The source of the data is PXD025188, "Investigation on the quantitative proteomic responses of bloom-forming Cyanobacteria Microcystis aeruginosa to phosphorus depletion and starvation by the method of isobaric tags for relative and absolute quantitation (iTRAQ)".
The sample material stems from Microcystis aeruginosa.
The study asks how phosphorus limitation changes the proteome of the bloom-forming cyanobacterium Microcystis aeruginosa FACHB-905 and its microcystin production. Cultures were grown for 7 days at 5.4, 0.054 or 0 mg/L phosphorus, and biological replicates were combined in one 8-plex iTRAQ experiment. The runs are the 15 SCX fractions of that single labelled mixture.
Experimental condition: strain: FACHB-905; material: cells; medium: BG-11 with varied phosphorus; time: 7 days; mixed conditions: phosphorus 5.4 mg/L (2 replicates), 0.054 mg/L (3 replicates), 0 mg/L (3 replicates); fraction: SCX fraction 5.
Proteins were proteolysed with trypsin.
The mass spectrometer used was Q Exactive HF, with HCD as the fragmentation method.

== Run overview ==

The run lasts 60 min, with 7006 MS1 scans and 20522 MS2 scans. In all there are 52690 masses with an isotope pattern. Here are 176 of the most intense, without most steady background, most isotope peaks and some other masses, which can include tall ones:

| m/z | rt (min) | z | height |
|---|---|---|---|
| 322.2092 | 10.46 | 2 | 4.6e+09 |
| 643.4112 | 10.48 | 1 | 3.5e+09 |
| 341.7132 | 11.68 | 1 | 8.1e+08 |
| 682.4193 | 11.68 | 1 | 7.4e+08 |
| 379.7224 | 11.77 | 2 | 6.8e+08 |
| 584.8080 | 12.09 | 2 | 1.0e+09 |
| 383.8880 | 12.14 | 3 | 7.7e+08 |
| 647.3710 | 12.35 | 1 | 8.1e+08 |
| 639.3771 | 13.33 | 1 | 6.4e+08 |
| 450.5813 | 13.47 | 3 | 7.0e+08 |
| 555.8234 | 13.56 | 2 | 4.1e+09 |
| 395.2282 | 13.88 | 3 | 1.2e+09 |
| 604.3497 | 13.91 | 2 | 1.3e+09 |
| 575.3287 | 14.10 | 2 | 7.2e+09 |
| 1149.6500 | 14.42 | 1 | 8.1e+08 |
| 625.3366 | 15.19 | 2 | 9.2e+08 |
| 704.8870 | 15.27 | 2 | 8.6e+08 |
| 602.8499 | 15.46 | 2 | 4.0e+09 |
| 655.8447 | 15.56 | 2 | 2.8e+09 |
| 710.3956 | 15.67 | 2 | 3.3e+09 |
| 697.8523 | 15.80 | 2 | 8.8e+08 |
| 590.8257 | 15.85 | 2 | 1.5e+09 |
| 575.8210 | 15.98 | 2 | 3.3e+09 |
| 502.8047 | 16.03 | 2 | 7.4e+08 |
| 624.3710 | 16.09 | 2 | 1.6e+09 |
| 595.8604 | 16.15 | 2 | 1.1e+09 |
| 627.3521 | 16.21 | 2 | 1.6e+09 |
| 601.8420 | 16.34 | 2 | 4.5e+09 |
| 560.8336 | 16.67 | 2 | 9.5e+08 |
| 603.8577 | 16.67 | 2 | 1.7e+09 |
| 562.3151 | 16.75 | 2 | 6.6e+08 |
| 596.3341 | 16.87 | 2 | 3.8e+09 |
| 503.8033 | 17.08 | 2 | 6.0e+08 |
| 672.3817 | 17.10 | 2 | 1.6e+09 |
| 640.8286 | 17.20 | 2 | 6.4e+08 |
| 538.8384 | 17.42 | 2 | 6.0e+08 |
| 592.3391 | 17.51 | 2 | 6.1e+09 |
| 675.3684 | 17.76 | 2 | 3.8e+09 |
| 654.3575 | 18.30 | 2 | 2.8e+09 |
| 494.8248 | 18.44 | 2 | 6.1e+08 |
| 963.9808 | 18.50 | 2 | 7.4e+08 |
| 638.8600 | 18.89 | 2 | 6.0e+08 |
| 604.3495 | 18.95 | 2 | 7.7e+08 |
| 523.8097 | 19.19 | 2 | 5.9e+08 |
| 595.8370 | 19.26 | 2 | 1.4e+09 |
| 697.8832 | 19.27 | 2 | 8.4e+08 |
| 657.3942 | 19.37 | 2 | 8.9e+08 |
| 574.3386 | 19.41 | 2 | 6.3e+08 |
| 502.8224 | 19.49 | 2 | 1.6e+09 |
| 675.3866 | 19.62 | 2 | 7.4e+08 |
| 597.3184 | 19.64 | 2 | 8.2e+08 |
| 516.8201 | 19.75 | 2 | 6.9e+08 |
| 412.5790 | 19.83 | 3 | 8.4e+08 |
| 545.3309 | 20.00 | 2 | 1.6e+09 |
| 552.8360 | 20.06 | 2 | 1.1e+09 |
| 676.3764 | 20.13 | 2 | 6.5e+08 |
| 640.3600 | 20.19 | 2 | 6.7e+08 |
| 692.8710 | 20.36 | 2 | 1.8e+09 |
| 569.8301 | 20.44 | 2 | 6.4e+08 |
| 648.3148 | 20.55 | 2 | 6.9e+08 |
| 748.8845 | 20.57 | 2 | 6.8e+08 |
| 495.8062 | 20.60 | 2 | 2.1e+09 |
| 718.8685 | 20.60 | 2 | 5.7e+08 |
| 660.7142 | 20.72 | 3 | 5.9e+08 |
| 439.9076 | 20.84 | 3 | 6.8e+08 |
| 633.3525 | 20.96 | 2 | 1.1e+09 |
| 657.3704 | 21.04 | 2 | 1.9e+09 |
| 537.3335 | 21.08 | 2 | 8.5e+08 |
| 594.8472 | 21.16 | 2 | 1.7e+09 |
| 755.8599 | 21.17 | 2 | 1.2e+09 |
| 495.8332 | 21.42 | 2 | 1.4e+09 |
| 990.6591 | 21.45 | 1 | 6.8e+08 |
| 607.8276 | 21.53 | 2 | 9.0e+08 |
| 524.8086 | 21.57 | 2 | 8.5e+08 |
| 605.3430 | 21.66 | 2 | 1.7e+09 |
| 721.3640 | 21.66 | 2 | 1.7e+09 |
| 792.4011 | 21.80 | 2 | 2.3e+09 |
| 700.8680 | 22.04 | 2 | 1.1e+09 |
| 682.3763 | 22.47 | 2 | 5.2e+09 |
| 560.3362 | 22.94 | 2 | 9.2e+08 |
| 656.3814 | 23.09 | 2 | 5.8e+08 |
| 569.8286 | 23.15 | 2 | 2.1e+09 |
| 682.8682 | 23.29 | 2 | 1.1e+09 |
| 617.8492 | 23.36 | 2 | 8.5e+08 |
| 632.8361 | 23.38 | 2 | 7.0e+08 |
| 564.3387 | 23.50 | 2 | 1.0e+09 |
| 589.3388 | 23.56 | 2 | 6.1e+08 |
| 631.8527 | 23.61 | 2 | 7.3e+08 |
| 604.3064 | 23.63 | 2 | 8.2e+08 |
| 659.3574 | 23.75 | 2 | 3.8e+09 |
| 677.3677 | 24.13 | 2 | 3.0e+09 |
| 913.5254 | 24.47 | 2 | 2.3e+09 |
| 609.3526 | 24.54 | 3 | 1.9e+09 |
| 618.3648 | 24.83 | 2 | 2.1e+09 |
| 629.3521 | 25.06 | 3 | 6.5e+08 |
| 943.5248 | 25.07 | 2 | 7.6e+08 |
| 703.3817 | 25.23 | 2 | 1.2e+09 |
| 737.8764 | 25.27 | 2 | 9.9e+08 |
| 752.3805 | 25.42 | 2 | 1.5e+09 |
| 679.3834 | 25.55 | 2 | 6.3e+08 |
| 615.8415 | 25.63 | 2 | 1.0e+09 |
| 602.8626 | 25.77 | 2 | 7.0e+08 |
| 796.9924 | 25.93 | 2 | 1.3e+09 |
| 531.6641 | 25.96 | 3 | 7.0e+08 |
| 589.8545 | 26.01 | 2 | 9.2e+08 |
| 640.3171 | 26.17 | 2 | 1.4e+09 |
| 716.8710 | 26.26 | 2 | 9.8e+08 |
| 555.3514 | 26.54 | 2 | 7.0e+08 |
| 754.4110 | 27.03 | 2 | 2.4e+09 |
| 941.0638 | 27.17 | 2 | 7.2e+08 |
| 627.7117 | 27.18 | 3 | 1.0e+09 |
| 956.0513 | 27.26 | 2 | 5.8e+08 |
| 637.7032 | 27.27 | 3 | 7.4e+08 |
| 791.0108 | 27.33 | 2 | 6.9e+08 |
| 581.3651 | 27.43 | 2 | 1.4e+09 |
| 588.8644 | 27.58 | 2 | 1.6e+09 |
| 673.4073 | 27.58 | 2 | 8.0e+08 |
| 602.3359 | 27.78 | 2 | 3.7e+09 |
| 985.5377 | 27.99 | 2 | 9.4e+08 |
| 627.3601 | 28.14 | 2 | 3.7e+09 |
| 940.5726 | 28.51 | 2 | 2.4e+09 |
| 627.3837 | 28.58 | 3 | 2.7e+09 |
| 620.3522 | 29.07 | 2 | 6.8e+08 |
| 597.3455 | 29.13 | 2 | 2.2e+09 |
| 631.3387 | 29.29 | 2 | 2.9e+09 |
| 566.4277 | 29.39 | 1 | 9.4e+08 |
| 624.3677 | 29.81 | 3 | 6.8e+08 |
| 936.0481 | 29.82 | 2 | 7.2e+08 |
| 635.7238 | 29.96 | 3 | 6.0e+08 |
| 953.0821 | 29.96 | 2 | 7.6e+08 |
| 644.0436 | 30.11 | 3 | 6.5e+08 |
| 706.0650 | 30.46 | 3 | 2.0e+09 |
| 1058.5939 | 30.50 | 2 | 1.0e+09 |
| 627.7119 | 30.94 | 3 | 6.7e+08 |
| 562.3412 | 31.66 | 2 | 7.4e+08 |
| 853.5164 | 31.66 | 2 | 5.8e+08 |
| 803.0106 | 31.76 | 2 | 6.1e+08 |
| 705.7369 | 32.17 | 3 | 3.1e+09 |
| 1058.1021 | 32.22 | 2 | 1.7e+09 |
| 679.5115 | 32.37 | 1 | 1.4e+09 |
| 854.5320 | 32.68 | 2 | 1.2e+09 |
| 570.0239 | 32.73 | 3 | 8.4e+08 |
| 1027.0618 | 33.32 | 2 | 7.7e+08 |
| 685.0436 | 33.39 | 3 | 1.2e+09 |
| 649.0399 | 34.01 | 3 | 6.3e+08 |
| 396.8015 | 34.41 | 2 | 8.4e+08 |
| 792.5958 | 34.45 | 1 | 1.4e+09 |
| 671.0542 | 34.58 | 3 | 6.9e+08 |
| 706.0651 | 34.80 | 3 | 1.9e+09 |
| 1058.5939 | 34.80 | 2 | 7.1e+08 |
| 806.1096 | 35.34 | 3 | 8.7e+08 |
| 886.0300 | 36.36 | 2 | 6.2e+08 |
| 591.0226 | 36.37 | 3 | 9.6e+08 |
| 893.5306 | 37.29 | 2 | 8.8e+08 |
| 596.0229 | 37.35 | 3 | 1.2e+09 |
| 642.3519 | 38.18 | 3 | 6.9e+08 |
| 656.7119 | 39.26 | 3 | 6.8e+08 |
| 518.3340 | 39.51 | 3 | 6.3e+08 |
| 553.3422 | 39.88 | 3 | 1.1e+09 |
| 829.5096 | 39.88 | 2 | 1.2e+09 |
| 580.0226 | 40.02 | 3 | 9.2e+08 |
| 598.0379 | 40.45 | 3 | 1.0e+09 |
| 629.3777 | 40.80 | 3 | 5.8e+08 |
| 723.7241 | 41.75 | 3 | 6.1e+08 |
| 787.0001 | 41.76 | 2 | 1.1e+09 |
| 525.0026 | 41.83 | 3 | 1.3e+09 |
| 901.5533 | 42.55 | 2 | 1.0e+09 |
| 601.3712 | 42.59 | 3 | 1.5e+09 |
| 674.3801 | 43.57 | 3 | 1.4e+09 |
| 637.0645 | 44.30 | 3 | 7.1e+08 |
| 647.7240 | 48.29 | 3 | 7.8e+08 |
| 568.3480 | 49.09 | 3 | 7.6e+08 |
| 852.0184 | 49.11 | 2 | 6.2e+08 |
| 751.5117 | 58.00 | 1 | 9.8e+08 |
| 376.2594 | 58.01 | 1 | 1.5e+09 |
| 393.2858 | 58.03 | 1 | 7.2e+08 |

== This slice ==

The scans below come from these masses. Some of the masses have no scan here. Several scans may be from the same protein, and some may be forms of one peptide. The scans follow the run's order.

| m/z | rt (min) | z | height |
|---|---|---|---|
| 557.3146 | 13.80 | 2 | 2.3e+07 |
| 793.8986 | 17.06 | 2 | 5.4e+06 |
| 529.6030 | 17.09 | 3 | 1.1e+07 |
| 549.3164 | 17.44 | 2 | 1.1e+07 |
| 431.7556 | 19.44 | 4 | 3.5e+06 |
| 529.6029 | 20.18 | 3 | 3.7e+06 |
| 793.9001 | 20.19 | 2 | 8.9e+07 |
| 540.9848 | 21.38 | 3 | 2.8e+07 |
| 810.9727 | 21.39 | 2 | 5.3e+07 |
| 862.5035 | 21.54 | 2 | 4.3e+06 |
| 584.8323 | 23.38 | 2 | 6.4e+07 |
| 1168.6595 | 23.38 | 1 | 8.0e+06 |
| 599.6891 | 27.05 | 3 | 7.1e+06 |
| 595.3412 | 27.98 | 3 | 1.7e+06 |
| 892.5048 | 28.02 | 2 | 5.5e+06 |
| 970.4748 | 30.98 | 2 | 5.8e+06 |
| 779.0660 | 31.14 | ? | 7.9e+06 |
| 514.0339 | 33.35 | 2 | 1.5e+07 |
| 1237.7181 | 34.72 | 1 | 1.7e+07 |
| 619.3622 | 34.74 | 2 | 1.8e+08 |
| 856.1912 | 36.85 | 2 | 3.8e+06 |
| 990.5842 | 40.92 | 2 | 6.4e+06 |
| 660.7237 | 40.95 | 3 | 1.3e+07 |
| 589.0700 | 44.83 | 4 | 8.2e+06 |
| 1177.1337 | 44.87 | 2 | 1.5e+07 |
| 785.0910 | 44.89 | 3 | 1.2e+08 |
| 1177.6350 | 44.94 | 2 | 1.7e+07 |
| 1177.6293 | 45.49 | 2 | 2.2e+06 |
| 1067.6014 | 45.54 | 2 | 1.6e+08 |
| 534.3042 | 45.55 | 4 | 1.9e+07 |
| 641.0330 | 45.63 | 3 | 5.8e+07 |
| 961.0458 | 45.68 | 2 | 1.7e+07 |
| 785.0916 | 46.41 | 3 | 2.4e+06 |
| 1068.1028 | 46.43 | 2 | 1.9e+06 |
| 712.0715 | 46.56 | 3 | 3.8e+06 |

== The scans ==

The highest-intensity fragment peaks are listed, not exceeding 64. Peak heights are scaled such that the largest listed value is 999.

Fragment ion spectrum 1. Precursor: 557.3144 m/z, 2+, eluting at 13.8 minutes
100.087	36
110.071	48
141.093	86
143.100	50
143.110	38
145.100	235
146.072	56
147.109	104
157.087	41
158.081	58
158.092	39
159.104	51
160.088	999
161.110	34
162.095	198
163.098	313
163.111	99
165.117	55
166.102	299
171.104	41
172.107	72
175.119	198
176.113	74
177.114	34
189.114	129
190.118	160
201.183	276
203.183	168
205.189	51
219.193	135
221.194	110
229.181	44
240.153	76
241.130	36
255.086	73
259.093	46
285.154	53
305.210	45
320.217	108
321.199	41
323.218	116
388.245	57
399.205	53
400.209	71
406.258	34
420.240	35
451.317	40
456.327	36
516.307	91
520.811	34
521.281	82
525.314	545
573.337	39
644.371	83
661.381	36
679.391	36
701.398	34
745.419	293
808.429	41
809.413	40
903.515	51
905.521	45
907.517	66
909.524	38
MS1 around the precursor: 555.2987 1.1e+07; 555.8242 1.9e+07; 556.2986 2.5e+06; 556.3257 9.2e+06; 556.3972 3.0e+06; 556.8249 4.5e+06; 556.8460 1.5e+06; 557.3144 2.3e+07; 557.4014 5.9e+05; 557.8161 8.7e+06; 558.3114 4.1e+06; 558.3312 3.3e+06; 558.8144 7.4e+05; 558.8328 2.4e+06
Likeliest peptide: (itraq8)-TATTLM(ox)R
Certainty: probable
Fragment ions: y1-NH3 at 158.092 | y1 at 175.119 | b1 at 406.258 | precursor-CH4SO++ at 525.314 | y5-CH4SO at 573.337 | y6-CH4SO at 644.371 | b4-H2O at 661.381 | b4 at 679.391

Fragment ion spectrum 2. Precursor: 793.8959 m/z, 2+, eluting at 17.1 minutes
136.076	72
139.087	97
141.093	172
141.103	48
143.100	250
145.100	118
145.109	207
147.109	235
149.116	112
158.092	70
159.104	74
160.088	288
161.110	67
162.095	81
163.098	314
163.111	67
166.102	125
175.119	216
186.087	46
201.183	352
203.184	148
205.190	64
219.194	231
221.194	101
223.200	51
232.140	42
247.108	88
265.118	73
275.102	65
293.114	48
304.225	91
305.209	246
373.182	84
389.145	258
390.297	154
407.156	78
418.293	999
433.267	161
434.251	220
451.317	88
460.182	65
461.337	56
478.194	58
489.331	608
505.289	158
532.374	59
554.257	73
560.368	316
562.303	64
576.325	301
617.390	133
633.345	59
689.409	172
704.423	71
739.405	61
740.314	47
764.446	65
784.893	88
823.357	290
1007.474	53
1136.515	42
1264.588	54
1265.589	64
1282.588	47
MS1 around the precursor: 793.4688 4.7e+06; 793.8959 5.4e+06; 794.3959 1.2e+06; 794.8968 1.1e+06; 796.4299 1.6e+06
Likeliest peptide: (itraq8)-QEALTGEYSER
Certainty: probable
Fragment ions: imm. Y at 136.076 | y1-NH3 at 158.092 | y1 at 175.119 | cleaved tag at 305.209 | y3-H2O at 373.182 | b1 at 433.267 | y4 at 554.257 | b2 at 562.303 | b3 at 633.345 | y6 at 740.314 | precursor-H2O++ at 784.893 | y7-H2O at 823.357 | y9-H2O at 1007.474 | y10-H2O at 1136.515

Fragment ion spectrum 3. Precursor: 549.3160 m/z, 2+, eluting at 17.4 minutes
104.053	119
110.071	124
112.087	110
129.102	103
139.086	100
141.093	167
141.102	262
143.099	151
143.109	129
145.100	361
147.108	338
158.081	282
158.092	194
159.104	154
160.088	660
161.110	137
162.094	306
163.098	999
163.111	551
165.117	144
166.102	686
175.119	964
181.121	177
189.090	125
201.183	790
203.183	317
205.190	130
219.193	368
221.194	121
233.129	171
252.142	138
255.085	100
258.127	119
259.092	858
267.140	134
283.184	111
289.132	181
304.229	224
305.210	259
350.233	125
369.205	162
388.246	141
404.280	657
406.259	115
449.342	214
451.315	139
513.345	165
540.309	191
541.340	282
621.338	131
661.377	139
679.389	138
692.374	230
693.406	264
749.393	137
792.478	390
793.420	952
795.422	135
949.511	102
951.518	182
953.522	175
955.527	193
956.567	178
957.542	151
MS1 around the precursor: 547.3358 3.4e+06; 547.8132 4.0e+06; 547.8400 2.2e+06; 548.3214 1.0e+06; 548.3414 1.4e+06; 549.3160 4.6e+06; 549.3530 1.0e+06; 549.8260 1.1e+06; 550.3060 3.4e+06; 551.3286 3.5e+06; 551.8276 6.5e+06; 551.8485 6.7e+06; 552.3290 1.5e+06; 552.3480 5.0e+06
Compared with scan 1, this peptide measures about 16.00 Da lighter. The peaks in common include that scan's b1, b4 and y1.
Likeliest peptide: (itraq8)-TATTLMR
Certainty: confident
Fragment ions: imm. M at 104.053 | imm. R-NH3 at 112.087 | y1-NH3 at 158.092 | y1 at 175.119 | y2-NH3 at 289.132 | cleaved tag at 305.210 | b1 at 406.259 | precursor-H2O++ at 540.309 | y5 at 621.338 | b4-H2O at 661.377 | b4 at 679.389 | y6 at 692.374 | b5 at 792.478

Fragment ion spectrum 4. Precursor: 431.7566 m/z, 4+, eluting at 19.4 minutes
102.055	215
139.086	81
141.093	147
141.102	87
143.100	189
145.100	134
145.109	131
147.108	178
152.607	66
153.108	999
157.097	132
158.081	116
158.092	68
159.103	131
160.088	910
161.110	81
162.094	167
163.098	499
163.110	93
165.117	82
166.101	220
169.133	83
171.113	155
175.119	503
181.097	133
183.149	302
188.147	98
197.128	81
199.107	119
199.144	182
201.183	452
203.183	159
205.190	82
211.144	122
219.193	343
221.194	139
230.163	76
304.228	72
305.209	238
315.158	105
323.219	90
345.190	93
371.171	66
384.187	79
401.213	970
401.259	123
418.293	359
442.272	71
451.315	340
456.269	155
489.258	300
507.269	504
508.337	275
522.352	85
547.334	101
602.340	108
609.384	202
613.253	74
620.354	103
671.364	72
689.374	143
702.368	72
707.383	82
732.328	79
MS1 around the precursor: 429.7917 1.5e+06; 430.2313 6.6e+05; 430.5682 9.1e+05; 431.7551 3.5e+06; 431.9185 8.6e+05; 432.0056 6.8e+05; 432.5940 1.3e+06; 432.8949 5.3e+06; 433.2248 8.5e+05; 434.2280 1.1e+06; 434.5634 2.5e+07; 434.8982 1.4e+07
Likeliest peptide: (itraq8)-SDISPTPLTGK(itraq8)
Certainty: confident
Fragment ions: cleaved tag at 305.209 | y5-H2O++ at 401.259 | y1 at 451.315 | b2-H2O at 489.258 | b2 at 507.269 | y2 at 508.337 | b3-H2O at 602.340 | y3 at 609.384 | b3 at 620.354 | b4-H2O at 689.374 | b4 at 707.383

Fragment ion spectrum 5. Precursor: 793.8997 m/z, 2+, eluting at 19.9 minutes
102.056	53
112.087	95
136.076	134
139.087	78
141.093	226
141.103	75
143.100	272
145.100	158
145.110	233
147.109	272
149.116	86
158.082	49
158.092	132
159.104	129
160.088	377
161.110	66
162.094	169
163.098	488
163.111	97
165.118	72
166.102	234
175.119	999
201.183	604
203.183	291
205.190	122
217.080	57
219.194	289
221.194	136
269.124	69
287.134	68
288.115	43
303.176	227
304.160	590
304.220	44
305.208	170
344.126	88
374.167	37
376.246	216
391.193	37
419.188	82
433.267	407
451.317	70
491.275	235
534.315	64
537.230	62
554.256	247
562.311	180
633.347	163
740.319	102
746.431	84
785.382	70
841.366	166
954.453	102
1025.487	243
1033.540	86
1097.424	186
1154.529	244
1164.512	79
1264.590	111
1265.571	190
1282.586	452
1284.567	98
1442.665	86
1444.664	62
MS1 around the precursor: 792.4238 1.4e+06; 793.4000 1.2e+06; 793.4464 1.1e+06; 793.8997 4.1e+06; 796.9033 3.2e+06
Same precursor as scan 2, but 3 min later. Recurring here: scan 2's b1, b2, b3, y1, y4 and y6.
Likeliest peptide: (itraq8)-QEALTGEYSER
Certainty: confident
Fragment ions: imm. E at 102.056 | imm. R-NH3 at 112.087 | imm. Y at 136.076 | y1-NH3 at 158.092 | y1 at 175.119 | y2-NH3 at 287.134 | y2 at 304.160 | y3-NH3 at 374.167 | y3 at 391.193 | b1 at 433.267 | a2 at 534.315 | y4-NH3 at 537.230 | y4 at 554.256 | b2 at 562.311 | b3 at 633.347 | y6 at 740.319 | b4 at 746.431 | precursor-NH3++ at 785.382 | y7 at 841.366 | y8 at 954.453 | y9 at 1025.487 | b7 at 1033.540 | y10 at 1154.529

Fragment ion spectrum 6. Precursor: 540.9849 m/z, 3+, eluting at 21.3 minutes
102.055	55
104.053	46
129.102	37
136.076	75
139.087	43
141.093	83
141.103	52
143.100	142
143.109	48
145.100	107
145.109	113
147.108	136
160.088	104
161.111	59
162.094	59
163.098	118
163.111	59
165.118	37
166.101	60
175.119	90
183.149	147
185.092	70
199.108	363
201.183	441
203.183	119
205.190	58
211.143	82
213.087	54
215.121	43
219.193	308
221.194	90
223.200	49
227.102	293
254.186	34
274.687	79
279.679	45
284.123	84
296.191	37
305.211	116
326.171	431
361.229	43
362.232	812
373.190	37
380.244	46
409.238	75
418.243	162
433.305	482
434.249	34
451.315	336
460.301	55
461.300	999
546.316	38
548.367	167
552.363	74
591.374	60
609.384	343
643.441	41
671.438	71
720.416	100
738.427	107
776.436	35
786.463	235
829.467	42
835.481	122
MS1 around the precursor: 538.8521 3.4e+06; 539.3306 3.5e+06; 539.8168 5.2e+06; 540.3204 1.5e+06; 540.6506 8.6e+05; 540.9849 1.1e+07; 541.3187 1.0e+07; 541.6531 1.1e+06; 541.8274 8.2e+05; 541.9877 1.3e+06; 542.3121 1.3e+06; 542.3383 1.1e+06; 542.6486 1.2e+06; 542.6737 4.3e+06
Likeliest peptide: (itraq8)-GVPLDPEGTK(itraq8)
Certainty: confident
Fragment ions: imm. E at 102.055 | int PL-CO at 183.149 | int DP-CO at 185.092 | int PE-CO at 199.108 | int PL at 211.143 | int DP at 213.087 | int PE at 227.102 | int PEG at 284.123 | y3-H2O++ at 296.191 | cleaved tag at 305.211 | int PLD at 326.171 | b1 at 362.232 | y5-H2O++ at 409.238 | y5++ at 418.243 | a2 at 433.305 | y1 at 451.315 | b2 at 461.300 | y2 at 552.363 | y3-H2O at 591.374 | y3 at 609.384 | a4 at 643.441 | b4 at 671.438 | y4-H2O at 720.416 | y4 at 738.427 | b5 at 786.463 | y5 at 835.481

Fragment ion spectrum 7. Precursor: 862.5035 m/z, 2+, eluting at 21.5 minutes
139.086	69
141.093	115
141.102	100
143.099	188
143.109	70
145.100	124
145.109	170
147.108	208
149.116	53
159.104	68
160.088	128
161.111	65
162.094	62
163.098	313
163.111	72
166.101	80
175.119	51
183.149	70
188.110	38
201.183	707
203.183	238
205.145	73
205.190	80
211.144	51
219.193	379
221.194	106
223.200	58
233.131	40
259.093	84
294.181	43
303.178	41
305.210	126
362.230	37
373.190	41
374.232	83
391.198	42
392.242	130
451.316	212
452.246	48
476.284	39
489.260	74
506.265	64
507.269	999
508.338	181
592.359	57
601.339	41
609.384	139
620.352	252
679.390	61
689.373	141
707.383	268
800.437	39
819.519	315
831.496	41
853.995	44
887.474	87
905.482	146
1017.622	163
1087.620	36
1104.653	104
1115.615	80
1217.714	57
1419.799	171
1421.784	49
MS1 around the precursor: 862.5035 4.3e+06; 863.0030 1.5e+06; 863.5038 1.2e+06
The same neutral mass as scan 4, at another charge, but 2 min later. Shared peaks include scan 4's b2, b3, b4, y1, y2 and y3.
Likeliest peptide: (itraq8)-SDISPTPLTGK(itraq8)
Certainty: confident
Fragment ions: int PL-CO at 183.149 | int PL at 211.144 | cleaved tag at 305.210 | b1 at 392.242 | y1 at 451.316 | b2-H2O at 489.260 | b2 at 507.269 | y2 at 508.338 | a3 at 592.359 | y3 at 609.384 | b3 at 620.352 | a4 at 679.390 | b4-H2O at 689.373 | b4 at 707.383 | y5 at 819.519 | precursor-NH3++ at 853.995 | b6-H2O at 887.474 | b6 at 905.482 | y7 at 1017.622 | y8-NH3 at 1087.620 | y8 at 1104.653 | b8 at 1115.615

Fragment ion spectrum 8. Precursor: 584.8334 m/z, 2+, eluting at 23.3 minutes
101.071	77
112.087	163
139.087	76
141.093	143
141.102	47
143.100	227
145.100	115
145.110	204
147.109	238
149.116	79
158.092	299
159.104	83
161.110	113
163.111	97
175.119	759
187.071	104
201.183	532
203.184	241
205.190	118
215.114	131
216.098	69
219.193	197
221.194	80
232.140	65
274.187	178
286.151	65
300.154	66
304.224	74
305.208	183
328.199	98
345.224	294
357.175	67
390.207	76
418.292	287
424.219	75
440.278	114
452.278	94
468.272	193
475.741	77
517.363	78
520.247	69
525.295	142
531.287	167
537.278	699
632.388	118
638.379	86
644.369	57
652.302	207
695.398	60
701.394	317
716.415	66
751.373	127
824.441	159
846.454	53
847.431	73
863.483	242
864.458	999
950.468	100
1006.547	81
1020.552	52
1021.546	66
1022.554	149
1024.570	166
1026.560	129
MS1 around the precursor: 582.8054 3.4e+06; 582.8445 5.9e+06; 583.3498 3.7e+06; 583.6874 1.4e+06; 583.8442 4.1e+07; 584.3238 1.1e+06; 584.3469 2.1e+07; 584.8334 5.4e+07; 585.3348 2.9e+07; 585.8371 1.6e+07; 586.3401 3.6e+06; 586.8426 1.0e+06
Likeliest peptide: (itraq8)-YGIGELGR
Certainty: confident
Fragment ions: imm. R-NH3 at 112.087 | y1-NH3 at 158.092 | y1 at 175.119 | y2-NH3 at 215.114 | y2 at 232.140 | int IGE at 300.154 | y3-NH3 at 328.199 | y3 at 345.224 | int GIGE at 357.175 | a1 at 440.278 | b1 at 468.272 | b2 at 525.295 | y5 at 531.287 | b3 at 638.379 | y6 at 644.369 | b4 at 695.398 | y7 at 701.394 | b5 at 824.441

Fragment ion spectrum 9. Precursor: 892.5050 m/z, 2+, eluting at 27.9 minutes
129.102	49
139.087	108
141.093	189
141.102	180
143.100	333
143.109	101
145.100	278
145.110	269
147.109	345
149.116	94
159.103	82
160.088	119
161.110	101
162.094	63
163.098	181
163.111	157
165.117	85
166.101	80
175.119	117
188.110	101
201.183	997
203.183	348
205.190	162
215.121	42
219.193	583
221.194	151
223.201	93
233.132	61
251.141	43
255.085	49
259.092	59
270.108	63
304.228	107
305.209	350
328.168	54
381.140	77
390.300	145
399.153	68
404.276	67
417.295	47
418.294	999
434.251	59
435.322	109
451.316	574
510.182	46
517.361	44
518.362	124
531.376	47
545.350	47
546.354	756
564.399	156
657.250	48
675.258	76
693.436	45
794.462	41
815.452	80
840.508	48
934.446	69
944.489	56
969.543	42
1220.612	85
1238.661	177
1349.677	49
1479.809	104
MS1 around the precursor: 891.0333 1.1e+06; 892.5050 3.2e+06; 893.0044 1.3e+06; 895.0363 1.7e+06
Likeliest peptide: (itraq8)-LQPGDEFEIK(itraq8)
Certainty: confident
Fragment ions: int PGD at 270.108 | cleaved tag at 305.209 | a1 at 390.300 | b1 at 418.294 | y1 at 451.316 | a2 at 518.362 | b2 at 546.354 | y2 at 564.399 | int PGDEFE at 675.258 | y3 at 693.436 | b5 at 815.452 | y4 at 840.508 | b6 at 944.489 | y5 at 969.543 | b8 at 1220.612 | y8 at 1238.661 | y9-NH3 at 1349.677

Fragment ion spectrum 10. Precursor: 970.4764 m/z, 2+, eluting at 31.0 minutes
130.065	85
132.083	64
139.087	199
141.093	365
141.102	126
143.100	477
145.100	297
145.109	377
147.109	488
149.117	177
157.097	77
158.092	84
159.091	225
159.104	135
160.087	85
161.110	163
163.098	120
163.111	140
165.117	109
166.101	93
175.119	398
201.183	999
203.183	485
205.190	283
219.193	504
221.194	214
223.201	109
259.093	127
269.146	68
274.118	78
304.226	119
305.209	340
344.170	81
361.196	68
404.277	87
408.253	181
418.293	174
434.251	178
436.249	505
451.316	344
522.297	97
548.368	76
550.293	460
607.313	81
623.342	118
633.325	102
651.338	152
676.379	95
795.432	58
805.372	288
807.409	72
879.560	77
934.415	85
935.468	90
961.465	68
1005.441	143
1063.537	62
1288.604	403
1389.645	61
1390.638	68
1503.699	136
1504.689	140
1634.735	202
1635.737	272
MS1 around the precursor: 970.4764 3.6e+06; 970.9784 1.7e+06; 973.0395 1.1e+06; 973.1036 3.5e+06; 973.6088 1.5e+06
Likeliest peptide: (itraq8)-MNTPSVAEGNWSWR as its M+1 isotope
Certainty: confident
Fragment ions: y1-NH3 at 158.092 | imm. W at 159.091 | y1 at 175.119 | cleaved tag at 305.209 | y2-NH3 at 344.170 | y2 at 361.196 | a1 at 408.253 | b1 at 436.249 | a2 at 522.297 | b2 at 550.293 | a3 at 623.342 | b3-H2O at 633.325 | b3 at 651.338 | y6 at 805.372 | y7 at 934.415 | precursor-NH3++ at 961.465 | y8 at 1005.441 | y11 at 1288.604 | y12 at 1389.645 | y12 isotope at 1390.638 | y13 at 1503.699

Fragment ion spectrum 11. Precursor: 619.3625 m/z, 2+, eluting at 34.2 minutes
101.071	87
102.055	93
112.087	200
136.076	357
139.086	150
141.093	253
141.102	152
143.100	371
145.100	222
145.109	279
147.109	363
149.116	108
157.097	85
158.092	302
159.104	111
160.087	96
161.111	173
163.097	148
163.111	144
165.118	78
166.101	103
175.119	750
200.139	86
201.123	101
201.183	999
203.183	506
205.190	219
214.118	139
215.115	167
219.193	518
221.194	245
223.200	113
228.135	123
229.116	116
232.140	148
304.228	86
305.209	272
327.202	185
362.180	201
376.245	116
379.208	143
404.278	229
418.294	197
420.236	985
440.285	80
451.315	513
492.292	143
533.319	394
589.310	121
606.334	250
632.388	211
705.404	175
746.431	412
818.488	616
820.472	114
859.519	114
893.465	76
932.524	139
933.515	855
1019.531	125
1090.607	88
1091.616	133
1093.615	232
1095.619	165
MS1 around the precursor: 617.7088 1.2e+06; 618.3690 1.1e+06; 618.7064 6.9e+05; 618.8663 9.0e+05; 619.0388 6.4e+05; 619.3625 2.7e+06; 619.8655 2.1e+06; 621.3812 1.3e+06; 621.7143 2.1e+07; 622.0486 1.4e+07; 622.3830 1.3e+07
Likeliest peptide: (itraq8)-DLVNLFGR
Certainty: confident
Fragment ions: imm. R-NH3 at 112.087 | y1-NH3 at 158.092 | y1 at 175.119 | y2-NH3 at 215.115 | y2 at 232.140 | int LVN at 327.202 | y3-NH3 at 362.180 | y3 at 379.208 | b1 at 420.236 | int LVNL at 440.285 | y4 at 492.292 | b2 at 533.319 | y5-NH3 at 589.310 | y5 at 606.334 | b3 at 632.388 | y6 at 705.404 | b4 at 746.431 | y7 at 818.488 | b5 at 859.519

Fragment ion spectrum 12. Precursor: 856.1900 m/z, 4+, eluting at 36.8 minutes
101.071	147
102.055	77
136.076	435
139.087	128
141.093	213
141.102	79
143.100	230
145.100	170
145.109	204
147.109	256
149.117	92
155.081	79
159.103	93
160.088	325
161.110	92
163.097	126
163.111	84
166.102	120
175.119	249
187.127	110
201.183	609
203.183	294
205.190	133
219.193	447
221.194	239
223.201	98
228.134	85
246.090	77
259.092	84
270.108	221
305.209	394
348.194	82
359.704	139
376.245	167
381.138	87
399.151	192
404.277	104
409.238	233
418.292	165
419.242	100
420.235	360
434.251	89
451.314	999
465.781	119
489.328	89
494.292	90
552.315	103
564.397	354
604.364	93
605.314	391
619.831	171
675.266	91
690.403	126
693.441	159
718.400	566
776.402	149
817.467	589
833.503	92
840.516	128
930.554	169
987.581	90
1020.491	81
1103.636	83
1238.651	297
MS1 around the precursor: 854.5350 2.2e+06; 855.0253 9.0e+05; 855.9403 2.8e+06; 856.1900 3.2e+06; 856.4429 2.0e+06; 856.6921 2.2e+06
Likeliest peptide: (itraq8)-N(deam)GQIVIGSTYTEQMNLQPGDEFEIK(itraq8) as its M+1 isotope
Certainty: probable
Fragment ions: imm. Q at 101.071 | imm. E at 102.055 | imm. Y at 136.076 | int PGD at 270.108 | cleaved tag at 305.209 | int PGDE at 399.151 | b1 at 420.235 | y1 at 451.314 | y2 at 564.397 | b3 at 605.314 | y8++ at 619.831 | a4 at 690.403 | y3 at 693.441 | b4 at 718.400 | b5 at 817.467 | y4 at 840.516 | b6 at 930.554 | b7 at 987.581 | y8 at 1238.651

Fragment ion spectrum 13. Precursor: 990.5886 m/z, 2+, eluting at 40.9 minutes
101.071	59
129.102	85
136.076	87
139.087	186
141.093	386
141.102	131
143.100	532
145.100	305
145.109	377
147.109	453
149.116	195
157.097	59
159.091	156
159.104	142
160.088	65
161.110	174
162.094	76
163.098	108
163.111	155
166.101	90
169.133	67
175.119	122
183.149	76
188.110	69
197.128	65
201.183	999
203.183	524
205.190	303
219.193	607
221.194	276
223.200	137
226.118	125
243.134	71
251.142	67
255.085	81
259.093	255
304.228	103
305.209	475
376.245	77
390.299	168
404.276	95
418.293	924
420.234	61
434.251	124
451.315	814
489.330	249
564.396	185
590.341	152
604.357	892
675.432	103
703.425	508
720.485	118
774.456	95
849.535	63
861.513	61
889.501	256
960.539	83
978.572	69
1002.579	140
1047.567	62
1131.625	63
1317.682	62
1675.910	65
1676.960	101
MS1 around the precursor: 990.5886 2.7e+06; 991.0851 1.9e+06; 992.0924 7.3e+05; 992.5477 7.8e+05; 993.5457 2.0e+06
Likeliest peptide: (itraq8)-IADVWIEEGVIK(itraq8)
Certainty: probable
Fragment ions: imm. W at 159.091 | cleaved tag at 305.209 | a1 at 390.299 | b1 at 418.293 | y1 at 451.315 | b2 at 489.330 | y2 at 564.396 | b3 at 604.357 | a4 at 675.432 | b4 at 703.425 | y4 at 720.485 | y5 at 849.535 | b5 at 889.501 | y6 at 978.572 | b6 at 1002.579 | b7 at 1131.625 | b9 at 1317.682

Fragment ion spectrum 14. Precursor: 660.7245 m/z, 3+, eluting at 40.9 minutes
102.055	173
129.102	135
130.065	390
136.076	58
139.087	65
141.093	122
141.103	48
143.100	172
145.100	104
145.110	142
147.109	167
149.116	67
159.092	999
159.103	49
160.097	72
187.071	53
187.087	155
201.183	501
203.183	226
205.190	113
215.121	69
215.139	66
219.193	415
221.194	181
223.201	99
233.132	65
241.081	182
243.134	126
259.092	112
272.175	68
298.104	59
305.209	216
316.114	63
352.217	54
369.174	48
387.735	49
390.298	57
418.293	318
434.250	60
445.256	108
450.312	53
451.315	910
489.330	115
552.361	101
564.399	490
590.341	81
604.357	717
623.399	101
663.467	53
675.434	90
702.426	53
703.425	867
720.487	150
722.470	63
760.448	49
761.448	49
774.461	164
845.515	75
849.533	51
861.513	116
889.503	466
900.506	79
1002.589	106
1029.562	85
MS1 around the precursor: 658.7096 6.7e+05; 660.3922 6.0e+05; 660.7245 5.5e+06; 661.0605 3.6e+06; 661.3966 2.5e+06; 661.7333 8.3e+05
Same neutral mass as scan 13, at another charge and at about the same time. The peaks in common include scan 13's b3, b4, b5, b6, y1, y2, y4 and y5.
Likeliest peptide: (itraq8)-IADVWIEEGVIK(itraq8)
Certainty: confident
Fragment ions: imm. E at 102.055 | imm. W at 159.092 | imm. W isotope at 160.097 | int AD at 187.071 | int IE-CO at 215.139 | int EE-H2O at 241.081 | int IE at 243.134 | int EE at 259.092 | int EEG-H2O at 298.104 | cleaved tag at 305.209 | int EEG at 316.114 | a1 at 390.298 | b1 at 418.293 | y1 at 451.315 | b2 at 489.330 | y2 at 564.399 | b3 at 604.357 | y3 at 663.467 | a4 at 675.434 | b4 at 703.425 | y4 at 720.487 | y5 at 849.533 | a5 at 861.513 | b5 at 889.503 | b6 at 1002.589

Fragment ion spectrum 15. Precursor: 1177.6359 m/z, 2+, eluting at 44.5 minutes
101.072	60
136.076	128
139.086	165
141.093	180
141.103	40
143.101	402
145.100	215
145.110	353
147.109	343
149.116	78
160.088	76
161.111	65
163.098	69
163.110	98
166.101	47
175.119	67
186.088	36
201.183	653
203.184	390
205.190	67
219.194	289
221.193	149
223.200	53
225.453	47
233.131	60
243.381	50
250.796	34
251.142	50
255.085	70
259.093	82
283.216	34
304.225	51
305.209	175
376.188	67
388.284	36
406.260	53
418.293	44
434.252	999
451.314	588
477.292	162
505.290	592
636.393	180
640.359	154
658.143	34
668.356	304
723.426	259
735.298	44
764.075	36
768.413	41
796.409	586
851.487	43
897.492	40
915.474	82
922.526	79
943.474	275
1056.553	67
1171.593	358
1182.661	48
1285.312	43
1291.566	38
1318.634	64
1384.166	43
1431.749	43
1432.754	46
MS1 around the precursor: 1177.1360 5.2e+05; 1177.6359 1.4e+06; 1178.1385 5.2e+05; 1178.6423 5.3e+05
Likeliest peptide: (itraq8)-EAYQFIDFLAQSGQK(itraq8) as its M+1 isotope
Certainty: confident
Fragment ions: imm. Q at 101.072 | imm. Y at 136.076 | int GQ at 186.088 | cleaved tag at 305.209 | a1 at 406.260 | b1 at 434.252 | y1 at 451.314 | a2 at 477.292 | b2 at 505.290 | y3 at 636.393 | a3 at 640.359 | b3 at 668.356 | y4 at 723.426 | a4 at 768.413 | b4 at 796.409 | y5 at 851.487 | y6 at 922.526 | b5 at 943.474 | b6 at 1056.553 | b7 at 1171.593 | y8 at 1182.661 | b8 at 1318.634 | b9 at 1431.749 | b9 isotope at 1432.754

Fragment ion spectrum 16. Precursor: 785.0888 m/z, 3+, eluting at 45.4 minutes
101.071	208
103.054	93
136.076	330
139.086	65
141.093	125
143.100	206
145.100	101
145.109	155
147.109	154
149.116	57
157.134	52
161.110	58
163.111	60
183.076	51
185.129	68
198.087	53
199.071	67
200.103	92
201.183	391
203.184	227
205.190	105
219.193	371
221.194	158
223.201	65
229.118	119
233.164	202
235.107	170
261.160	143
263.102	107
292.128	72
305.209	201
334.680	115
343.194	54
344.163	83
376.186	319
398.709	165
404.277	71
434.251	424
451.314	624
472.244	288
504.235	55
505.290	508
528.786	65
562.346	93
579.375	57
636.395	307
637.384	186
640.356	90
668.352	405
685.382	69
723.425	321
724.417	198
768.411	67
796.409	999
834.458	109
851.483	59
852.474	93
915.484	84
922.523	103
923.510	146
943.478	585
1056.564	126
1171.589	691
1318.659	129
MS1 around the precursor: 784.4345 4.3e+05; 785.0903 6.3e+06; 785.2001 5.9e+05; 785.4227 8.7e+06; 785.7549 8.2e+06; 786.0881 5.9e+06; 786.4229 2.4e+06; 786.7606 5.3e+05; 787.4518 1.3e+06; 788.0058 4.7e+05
Likeliest peptide: (itraq8)-EAYQFIDFLAQSGQK(itraq8)
Certainty: confident
Fragment ions: imm. Q at 101.071 | imm. Y at 136.076 | int LA-CO at 157.134 | int LA at 185.129 | int AQ at 200.103 | int ID at 229.118 | int FI-CO at 233.164 | int AY at 235.107 | int FI at 261.160 | int DF at 263.102 | int YQ at 292.128 | cleaved tag at 305.209 | int FID at 376.186 | b1 at 434.251 | y1 at 451.314 | b2 at 505.290 | y2-NH3 at 562.346 | y2 at 579.375 | y3 at 636.395 | a3 at 640.356 | b3 at 668.352 | y4 at 723.425 | a4 at 768.411 | b4 at 796.409 | y5-NH3 at 834.458 | y5 at 851.483 | a5 at 915.484 | y6 at 922.523 | b5 at 943.478 | b6 at 1056.564 | b7 at 1171.589 | b8 at 1318.659

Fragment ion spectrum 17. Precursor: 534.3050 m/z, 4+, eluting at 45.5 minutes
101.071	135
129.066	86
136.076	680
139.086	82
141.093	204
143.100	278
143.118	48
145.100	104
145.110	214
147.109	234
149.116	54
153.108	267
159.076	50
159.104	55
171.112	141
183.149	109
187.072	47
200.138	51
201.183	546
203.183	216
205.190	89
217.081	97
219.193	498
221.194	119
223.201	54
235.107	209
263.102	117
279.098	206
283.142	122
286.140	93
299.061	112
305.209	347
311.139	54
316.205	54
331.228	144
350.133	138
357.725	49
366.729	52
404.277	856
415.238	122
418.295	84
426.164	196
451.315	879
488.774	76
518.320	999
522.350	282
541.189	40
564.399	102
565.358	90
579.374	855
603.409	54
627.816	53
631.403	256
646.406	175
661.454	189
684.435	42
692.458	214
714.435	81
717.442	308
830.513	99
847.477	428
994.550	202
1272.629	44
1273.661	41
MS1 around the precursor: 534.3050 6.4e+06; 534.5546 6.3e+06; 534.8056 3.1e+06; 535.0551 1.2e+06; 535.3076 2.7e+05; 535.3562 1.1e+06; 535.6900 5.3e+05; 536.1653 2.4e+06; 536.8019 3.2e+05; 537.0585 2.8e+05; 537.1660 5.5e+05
Likeliest peptide: (itraq8)-VNLTDFYDAVLGAK(itraq8)
Certainty: confident
Fragment ions: int GA-CO at 101.071 | int GA at 129.066 | imm. Y at 136.076 | int AV-CO at 143.118 | int DA-CO at 159.076 | int AV at 171.112 | int DA at 187.072 | int TD at 217.081 | int DF-CO at 235.107 | int DF at 263.102 | int YD at 279.098 | int FY-CO at 283.142 | int DAV at 286.140 | cleaved tag at 305.209 | int FY at 311.139 | int YDA at 350.133 | b1 at 404.277 | int DFY at 426.164 | y1 at 451.315 | b2 at 518.320 | y2 at 522.350 | int DFYD at 541.189 | y3 at 579.374 | a3 at 603.409 | b3 at 631.403 | y4 at 692.458 | b4-H2O at 714.435 | b5 at 847.477 | b6 at 994.550 | b8 at 1272.629

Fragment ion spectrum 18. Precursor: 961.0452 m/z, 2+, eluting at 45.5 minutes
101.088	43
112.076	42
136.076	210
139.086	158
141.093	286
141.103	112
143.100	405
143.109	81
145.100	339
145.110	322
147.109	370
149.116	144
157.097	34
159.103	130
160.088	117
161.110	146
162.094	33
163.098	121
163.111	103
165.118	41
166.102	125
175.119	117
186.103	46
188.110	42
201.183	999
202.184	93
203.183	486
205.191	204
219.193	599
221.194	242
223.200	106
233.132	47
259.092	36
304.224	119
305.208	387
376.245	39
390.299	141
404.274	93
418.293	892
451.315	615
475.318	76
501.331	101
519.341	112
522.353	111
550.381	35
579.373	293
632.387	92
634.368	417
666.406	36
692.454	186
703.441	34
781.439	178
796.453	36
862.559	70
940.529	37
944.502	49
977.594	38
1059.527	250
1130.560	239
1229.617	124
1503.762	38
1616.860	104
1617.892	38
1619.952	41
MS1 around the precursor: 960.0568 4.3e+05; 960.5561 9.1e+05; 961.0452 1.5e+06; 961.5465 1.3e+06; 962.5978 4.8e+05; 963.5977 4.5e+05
Against scan 17, the neutral mass is about 213.12 Da lighter. Shared peaks include that scan's y1, y2, y3 and y4. Moved by the same mass: that scan's b3 to 418.293 (b1 here), b5 to 634.368 (b3 here), b6 to 781.439 (b4 here), b8 to 1059.527 (b6 here).
Likeliest peptide: (itraq8)-LTDFYDAVLGAK(itraq8)
Certainty: confident
Fragment ions: imm. Y at 136.076 | cleaved tag at 305.208 | a1 at 390.299 | b1 at 418.293 | y1 at 451.315 | b2-H2O at 501.331 | b2 at 519.341 | y2 at 522.353 | y3 at 579.373 | b3 at 634.368 | y4 at 692.454 | b4 at 781.439 | y6 at 862.559 | b5 at 944.502 | y7 at 977.594 | b6 at 1059.527 | b7 at 1130.560 | b8 at 1229.617

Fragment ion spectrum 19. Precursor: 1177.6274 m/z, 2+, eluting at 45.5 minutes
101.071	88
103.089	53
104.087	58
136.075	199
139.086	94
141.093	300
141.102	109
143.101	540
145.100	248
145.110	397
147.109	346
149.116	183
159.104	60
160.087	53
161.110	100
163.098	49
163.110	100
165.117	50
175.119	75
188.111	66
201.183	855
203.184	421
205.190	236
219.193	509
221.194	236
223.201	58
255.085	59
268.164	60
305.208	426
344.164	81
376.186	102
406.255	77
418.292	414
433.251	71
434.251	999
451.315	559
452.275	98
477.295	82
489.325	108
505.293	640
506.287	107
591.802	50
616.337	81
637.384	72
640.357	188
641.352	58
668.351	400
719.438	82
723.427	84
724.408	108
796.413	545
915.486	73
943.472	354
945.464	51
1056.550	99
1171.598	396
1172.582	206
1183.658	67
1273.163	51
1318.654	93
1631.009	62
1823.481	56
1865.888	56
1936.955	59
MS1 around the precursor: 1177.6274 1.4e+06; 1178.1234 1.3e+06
Relative to scan 16, the neutral mass is about 1.00 Da heavier. The peaks in common include scan 16's b2, b3, b4, b5, b6, b7, b8 and y1. Shifted by that mass: scan 16's y3 to 637.384, y4 to 724.408.
Likeliest peptide: (itraq8)-EAYQFIDFLAQSGQ(deam)K(itraq8)
Certainty: probable
Alternative assignments: (itraq8)-EAYQFIDFLAQ(deam)SGQK(itraq8) [unlikely]
Fragment ions (top candidate): imm. Q at 101.071 | imm. Y at 136.075 | cleaved tag at 305.208 | int FID at 376.186 | a1 at 406.255 | b1 at 434.251 | y1 at 451.315 | a2 at 477.295 | b2 at 505.293 | y3 at 637.384 | a3 at 640.357 | b3 at 668.351 | y4 at 724.408 | b4 at 796.413 | a5 at 915.486 | b5 at 943.472 | b6 at 1056.550 | b7 at 1171.598 | y8 at 1183.658 | b8 at 1318.654

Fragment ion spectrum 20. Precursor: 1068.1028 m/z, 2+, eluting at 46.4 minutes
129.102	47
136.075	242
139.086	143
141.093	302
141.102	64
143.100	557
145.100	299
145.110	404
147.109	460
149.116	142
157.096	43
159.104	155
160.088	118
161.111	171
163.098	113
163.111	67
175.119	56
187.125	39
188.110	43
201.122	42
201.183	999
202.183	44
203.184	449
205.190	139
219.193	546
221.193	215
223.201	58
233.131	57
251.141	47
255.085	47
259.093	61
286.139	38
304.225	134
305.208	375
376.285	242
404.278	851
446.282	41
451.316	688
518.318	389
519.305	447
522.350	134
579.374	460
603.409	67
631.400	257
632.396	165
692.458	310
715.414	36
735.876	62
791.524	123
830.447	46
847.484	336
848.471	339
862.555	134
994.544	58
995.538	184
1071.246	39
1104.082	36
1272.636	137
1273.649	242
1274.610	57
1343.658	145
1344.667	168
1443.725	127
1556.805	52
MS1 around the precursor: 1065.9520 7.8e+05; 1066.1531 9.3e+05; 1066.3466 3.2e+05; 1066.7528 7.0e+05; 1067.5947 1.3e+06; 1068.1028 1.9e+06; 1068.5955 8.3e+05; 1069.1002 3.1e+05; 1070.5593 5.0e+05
Likeliest peptide: (itraq8)-VNLTDFYDAVLGAK(itraq8) as its M+1 isotope
Certainty: possible
Alternative assignments: (itraq8)-VN(deam)LTDFYDAVLGAK(itraq8) [possible]
Fragment ions (top candidate): imm. Y at 136.075 | int DAV at 286.139 | cleaved tag at 305.208 | a1 at 376.285 | b1 at 404.278 | y1 at 451.316 | b2 at 518.318 | y2 at 522.350 | y3 at 579.374 | a3 at 603.409 | b3 at 631.400 | y4 at 692.458 | b4-NH3 at 715.414 | y5 at 791.524 | b5-NH3 at 830.447 | b5 at 847.484 | y6 at 862.555 | b6 at 994.544 | b8 at 1272.636 | b8 isotope at 1273.649 | b9 at 1343.658 | b9 isotope at 1344.667

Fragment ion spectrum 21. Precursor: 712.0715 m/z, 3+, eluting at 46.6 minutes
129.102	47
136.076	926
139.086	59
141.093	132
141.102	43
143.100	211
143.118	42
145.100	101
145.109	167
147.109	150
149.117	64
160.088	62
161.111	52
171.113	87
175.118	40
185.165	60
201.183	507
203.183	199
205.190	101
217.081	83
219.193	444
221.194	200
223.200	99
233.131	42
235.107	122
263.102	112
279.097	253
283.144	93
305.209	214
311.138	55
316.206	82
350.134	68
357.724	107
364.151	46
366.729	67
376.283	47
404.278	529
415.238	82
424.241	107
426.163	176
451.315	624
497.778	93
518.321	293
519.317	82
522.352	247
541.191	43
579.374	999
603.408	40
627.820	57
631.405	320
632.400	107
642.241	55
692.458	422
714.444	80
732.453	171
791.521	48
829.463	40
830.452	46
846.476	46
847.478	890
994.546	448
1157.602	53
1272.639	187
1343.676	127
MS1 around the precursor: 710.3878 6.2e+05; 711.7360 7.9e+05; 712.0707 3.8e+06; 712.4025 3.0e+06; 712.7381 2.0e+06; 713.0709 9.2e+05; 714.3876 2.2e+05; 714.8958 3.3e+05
The same neutral mass as scan 17, in a different charge state. Shared peaks include that scan's b3, b5, b6, b8, y1, y2, y3 and y4.
Likeliest peptide: (itraq8)-VNLTDFYDAVLGAK(itraq8)
Certainty: confident
Fragment ions: imm. Y at 136.076 | int AV-CO at 143.118 | int AV at 171.113 | int TD at 217.081 | int DF-CO at 235.107 | int DF at 263.102 | int YD at 279.097 | int FY-CO at 283.144 | cleaved tag at 305.209 | int FY at 311.138 | int YDA at 350.134 | int TDF at 364.151 | a1 at 376.283 | b1 at 404.278 | int DFY at 426.163 | y1 at 451.315 | b2 at 518.321 | y2 at 522.352 | int DFYD at 541.191 | y3 at 579.374 | a3 at 603.408 | b3 at 631.405 | y4 at 692.458 | b4-H2O at 714.444 | b4 at 732.453 | y5 at 791.521 | b5-H2O at 829.463 | b5-NH3 at 830.452 | b5 at 847.478 | b6 at 994.546 | b7 at 1157.602 | b8 at 1272.639 | b9 at 1343.676

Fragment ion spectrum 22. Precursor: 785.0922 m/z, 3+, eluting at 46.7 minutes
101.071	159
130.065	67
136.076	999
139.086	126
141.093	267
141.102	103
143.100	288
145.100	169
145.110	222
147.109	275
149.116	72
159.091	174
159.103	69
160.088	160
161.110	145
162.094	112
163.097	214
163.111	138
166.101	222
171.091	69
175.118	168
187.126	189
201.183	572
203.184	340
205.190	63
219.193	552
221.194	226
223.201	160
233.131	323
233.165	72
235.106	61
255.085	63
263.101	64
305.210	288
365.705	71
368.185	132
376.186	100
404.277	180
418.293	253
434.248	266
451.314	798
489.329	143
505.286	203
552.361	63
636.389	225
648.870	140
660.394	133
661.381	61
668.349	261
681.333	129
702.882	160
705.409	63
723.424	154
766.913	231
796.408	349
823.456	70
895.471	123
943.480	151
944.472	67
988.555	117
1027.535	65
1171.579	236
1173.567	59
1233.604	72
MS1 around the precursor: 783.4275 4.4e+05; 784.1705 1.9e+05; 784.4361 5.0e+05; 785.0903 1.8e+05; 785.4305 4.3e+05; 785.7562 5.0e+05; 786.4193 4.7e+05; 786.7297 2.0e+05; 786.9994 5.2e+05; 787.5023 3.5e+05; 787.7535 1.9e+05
The same precursor as scan 16. Recurring here: that scan's b2, b3, b4, b5, b7, y1, y3 and y4.
Likeliest peptide: (itraq8)-EAYQFIDFLAQSGQK(itraq8)
Certainty: confident
Fragment ions: imm. Q at 101.071 | imm. Y at 136.076 | cleaved tag at 305.210 | int FID at 376.186 | b1 at 434.248 | y1 at 451.314 | b2 at 505.286 | y3 at 636.389 | b3 at 668.349 | y4-H2O at 705.409 | y4 at 723.424 | b4 at 796.408 | b5 at 943.480 | b7 at 1171.579

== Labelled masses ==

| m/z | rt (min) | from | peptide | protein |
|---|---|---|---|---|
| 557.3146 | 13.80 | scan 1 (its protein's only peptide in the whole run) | (itraq8)-TATTLM(ox)R | chlN (rests on one peptide) |
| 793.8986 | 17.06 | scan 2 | (itraq8)-QEALTGEYSER | 4-alpha-glucanotransferase (B0JGG9) |
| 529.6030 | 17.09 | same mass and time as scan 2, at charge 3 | (itraq8)-QEALTGEYSER | 4-alpha-glucanotransferase (B0JGG9) |
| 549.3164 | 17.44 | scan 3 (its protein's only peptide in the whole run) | (itraq8)-TATTLMR | chlN (rests on one peptide) |
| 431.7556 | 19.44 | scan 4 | (itraq8)-SDISPTPLTGK(itraq8) | Transcriptional regulator (B0JU03) |
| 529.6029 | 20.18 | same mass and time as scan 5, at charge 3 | (itraq8)-QEALTGEYSER | 4-alpha-glucanotransferase (B0JGG9) |
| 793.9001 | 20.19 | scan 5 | (itraq8)-QEALTGEYSER | 4-alpha-glucanotransferase (B0JGG9) |
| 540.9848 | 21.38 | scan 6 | (itraq8)-GVPLDPEGTK(itraq8) | Transcriptional regulator (B0JU03) |
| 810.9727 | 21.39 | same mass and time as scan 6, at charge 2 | (itraq8)-GVPLDPEGTK(itraq8) | Transcriptional regulator (B0JU03) |
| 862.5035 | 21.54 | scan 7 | (itraq8)-SDISPTPLTGK(itraq8) | Transcriptional regulator (B0JU03) |
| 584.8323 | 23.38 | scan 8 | (itraq8)-YGIGELGR | 4-alpha-glucanotransferase (B0JGG9) |
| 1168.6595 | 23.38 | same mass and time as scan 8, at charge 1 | (itraq8)-YGIGELGR | 4-alpha-glucanotransferase (B0JGG9) |
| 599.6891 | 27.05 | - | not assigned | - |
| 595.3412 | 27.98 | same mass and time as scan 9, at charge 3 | (itraq8)-LQPGDEFEIK(itraq8) | Transcriptional regulator (B0JU03) |
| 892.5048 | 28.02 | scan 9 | (itraq8)-LQPGDEFEIK(itraq8) | Transcriptional regulator (B0JU03) |
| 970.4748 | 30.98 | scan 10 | (itraq8)-MNTPSVAEGNWSWR as its M+1 isotope | 4-alpha-glucanotransferase (B0JGG9) |
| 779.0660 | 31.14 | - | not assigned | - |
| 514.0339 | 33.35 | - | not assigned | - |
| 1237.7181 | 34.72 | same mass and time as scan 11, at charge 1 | (itraq8)-DLVNLFGR | 4-alpha-glucanotransferase (B0JGG9) |
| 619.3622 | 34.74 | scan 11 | (itraq8)-DLVNLFGR | 4-alpha-glucanotransferase (B0JGG9) |
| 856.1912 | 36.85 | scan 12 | (itraq8)-N(deam)GQIVIGSTYTEQMNLQPGDEFEIK(itraq8) as its M+1 isotope | Transcriptional regulator (B0JU03) |
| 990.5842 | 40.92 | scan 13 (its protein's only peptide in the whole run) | (itraq8)-IADVWIEEGVIK(itraq8) | Dihydroorotase (B0JU52) (rests on one peptide) |
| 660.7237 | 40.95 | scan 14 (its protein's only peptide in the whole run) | (itraq8)-IADVWIEEGVIK(itraq8) | Dihydroorotase (B0JU52) (rests on one peptide) |
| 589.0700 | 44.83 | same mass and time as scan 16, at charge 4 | (itraq8)-EAYQFIDFLAQSGQK(itraq8) | 4-alpha-glucanotransferase (B0JGG9) |
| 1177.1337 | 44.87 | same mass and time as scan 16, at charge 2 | (itraq8)-EAYQFIDFLAQSGQK(itraq8) | 4-alpha-glucanotransferase (B0JGG9) |
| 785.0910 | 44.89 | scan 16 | (itraq8)-EAYQFIDFLAQSGQK(itraq8) | 4-alpha-glucanotransferase (B0JGG9) |
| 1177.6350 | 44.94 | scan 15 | (itraq8)-EAYQFIDFLAQSGQK(itraq8) as its M+1 isotope | 4-alpha-glucanotransferase (B0JGG9) |
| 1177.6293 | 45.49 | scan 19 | (itraq8)-EAYQFIDFLAQSGQ(deam)K(itraq8) (site uncertain) | 4-alpha-glucanotransferase (B0JGG9) |
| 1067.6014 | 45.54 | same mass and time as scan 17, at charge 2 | (itraq8)-VNLTDFYDAVLGAK(itraq8) | Transcriptional regulator (B0JU03) |
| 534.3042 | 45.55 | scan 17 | (itraq8)-VNLTDFYDAVLGAK(itraq8) | Transcriptional regulator (B0JU03) |
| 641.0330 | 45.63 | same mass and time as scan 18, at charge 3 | (itraq8)-LTDFYDAVLGAK(itraq8) | Transcriptional regulator (B0JU03) |
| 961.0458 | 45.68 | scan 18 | (itraq8)-LTDFYDAVLGAK(itraq8) | Transcriptional regulator (B0JU03) |
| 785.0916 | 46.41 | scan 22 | (itraq8)-EAYQFIDFLAQSGQK(itraq8) | 4-alpha-glucanotransferase (B0JGG9) |
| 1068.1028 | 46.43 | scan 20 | (itraq8)-VNLTDFYDAVLGAK(itraq8) as its M+1 isotope (uncertain) | Transcriptional regulator (B0JU03) |
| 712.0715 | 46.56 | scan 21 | (itraq8)-VNLTDFYDAVLGAK(itraq8) | Transcriptional regulator (B0JU03) |

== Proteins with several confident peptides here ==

- Scans 2, 5, 8, 10, 11, 15, 16, 19 and 22: 5 peptides of 4-alpha-glucanotransferase (MAE_54130, B0JGG9). These scans cover residues 20-42, 462-475, 478-488 and 491-498 of its 500 residues.
- Scans 4, 6, 7, 9, 12, 17, 18, 20 and 21: 6 peptides of Transcriptional regulator (MAE_13690, B0JU03). These scans cover residues 2-12, 46-69 and 85-109 of its 128 residues.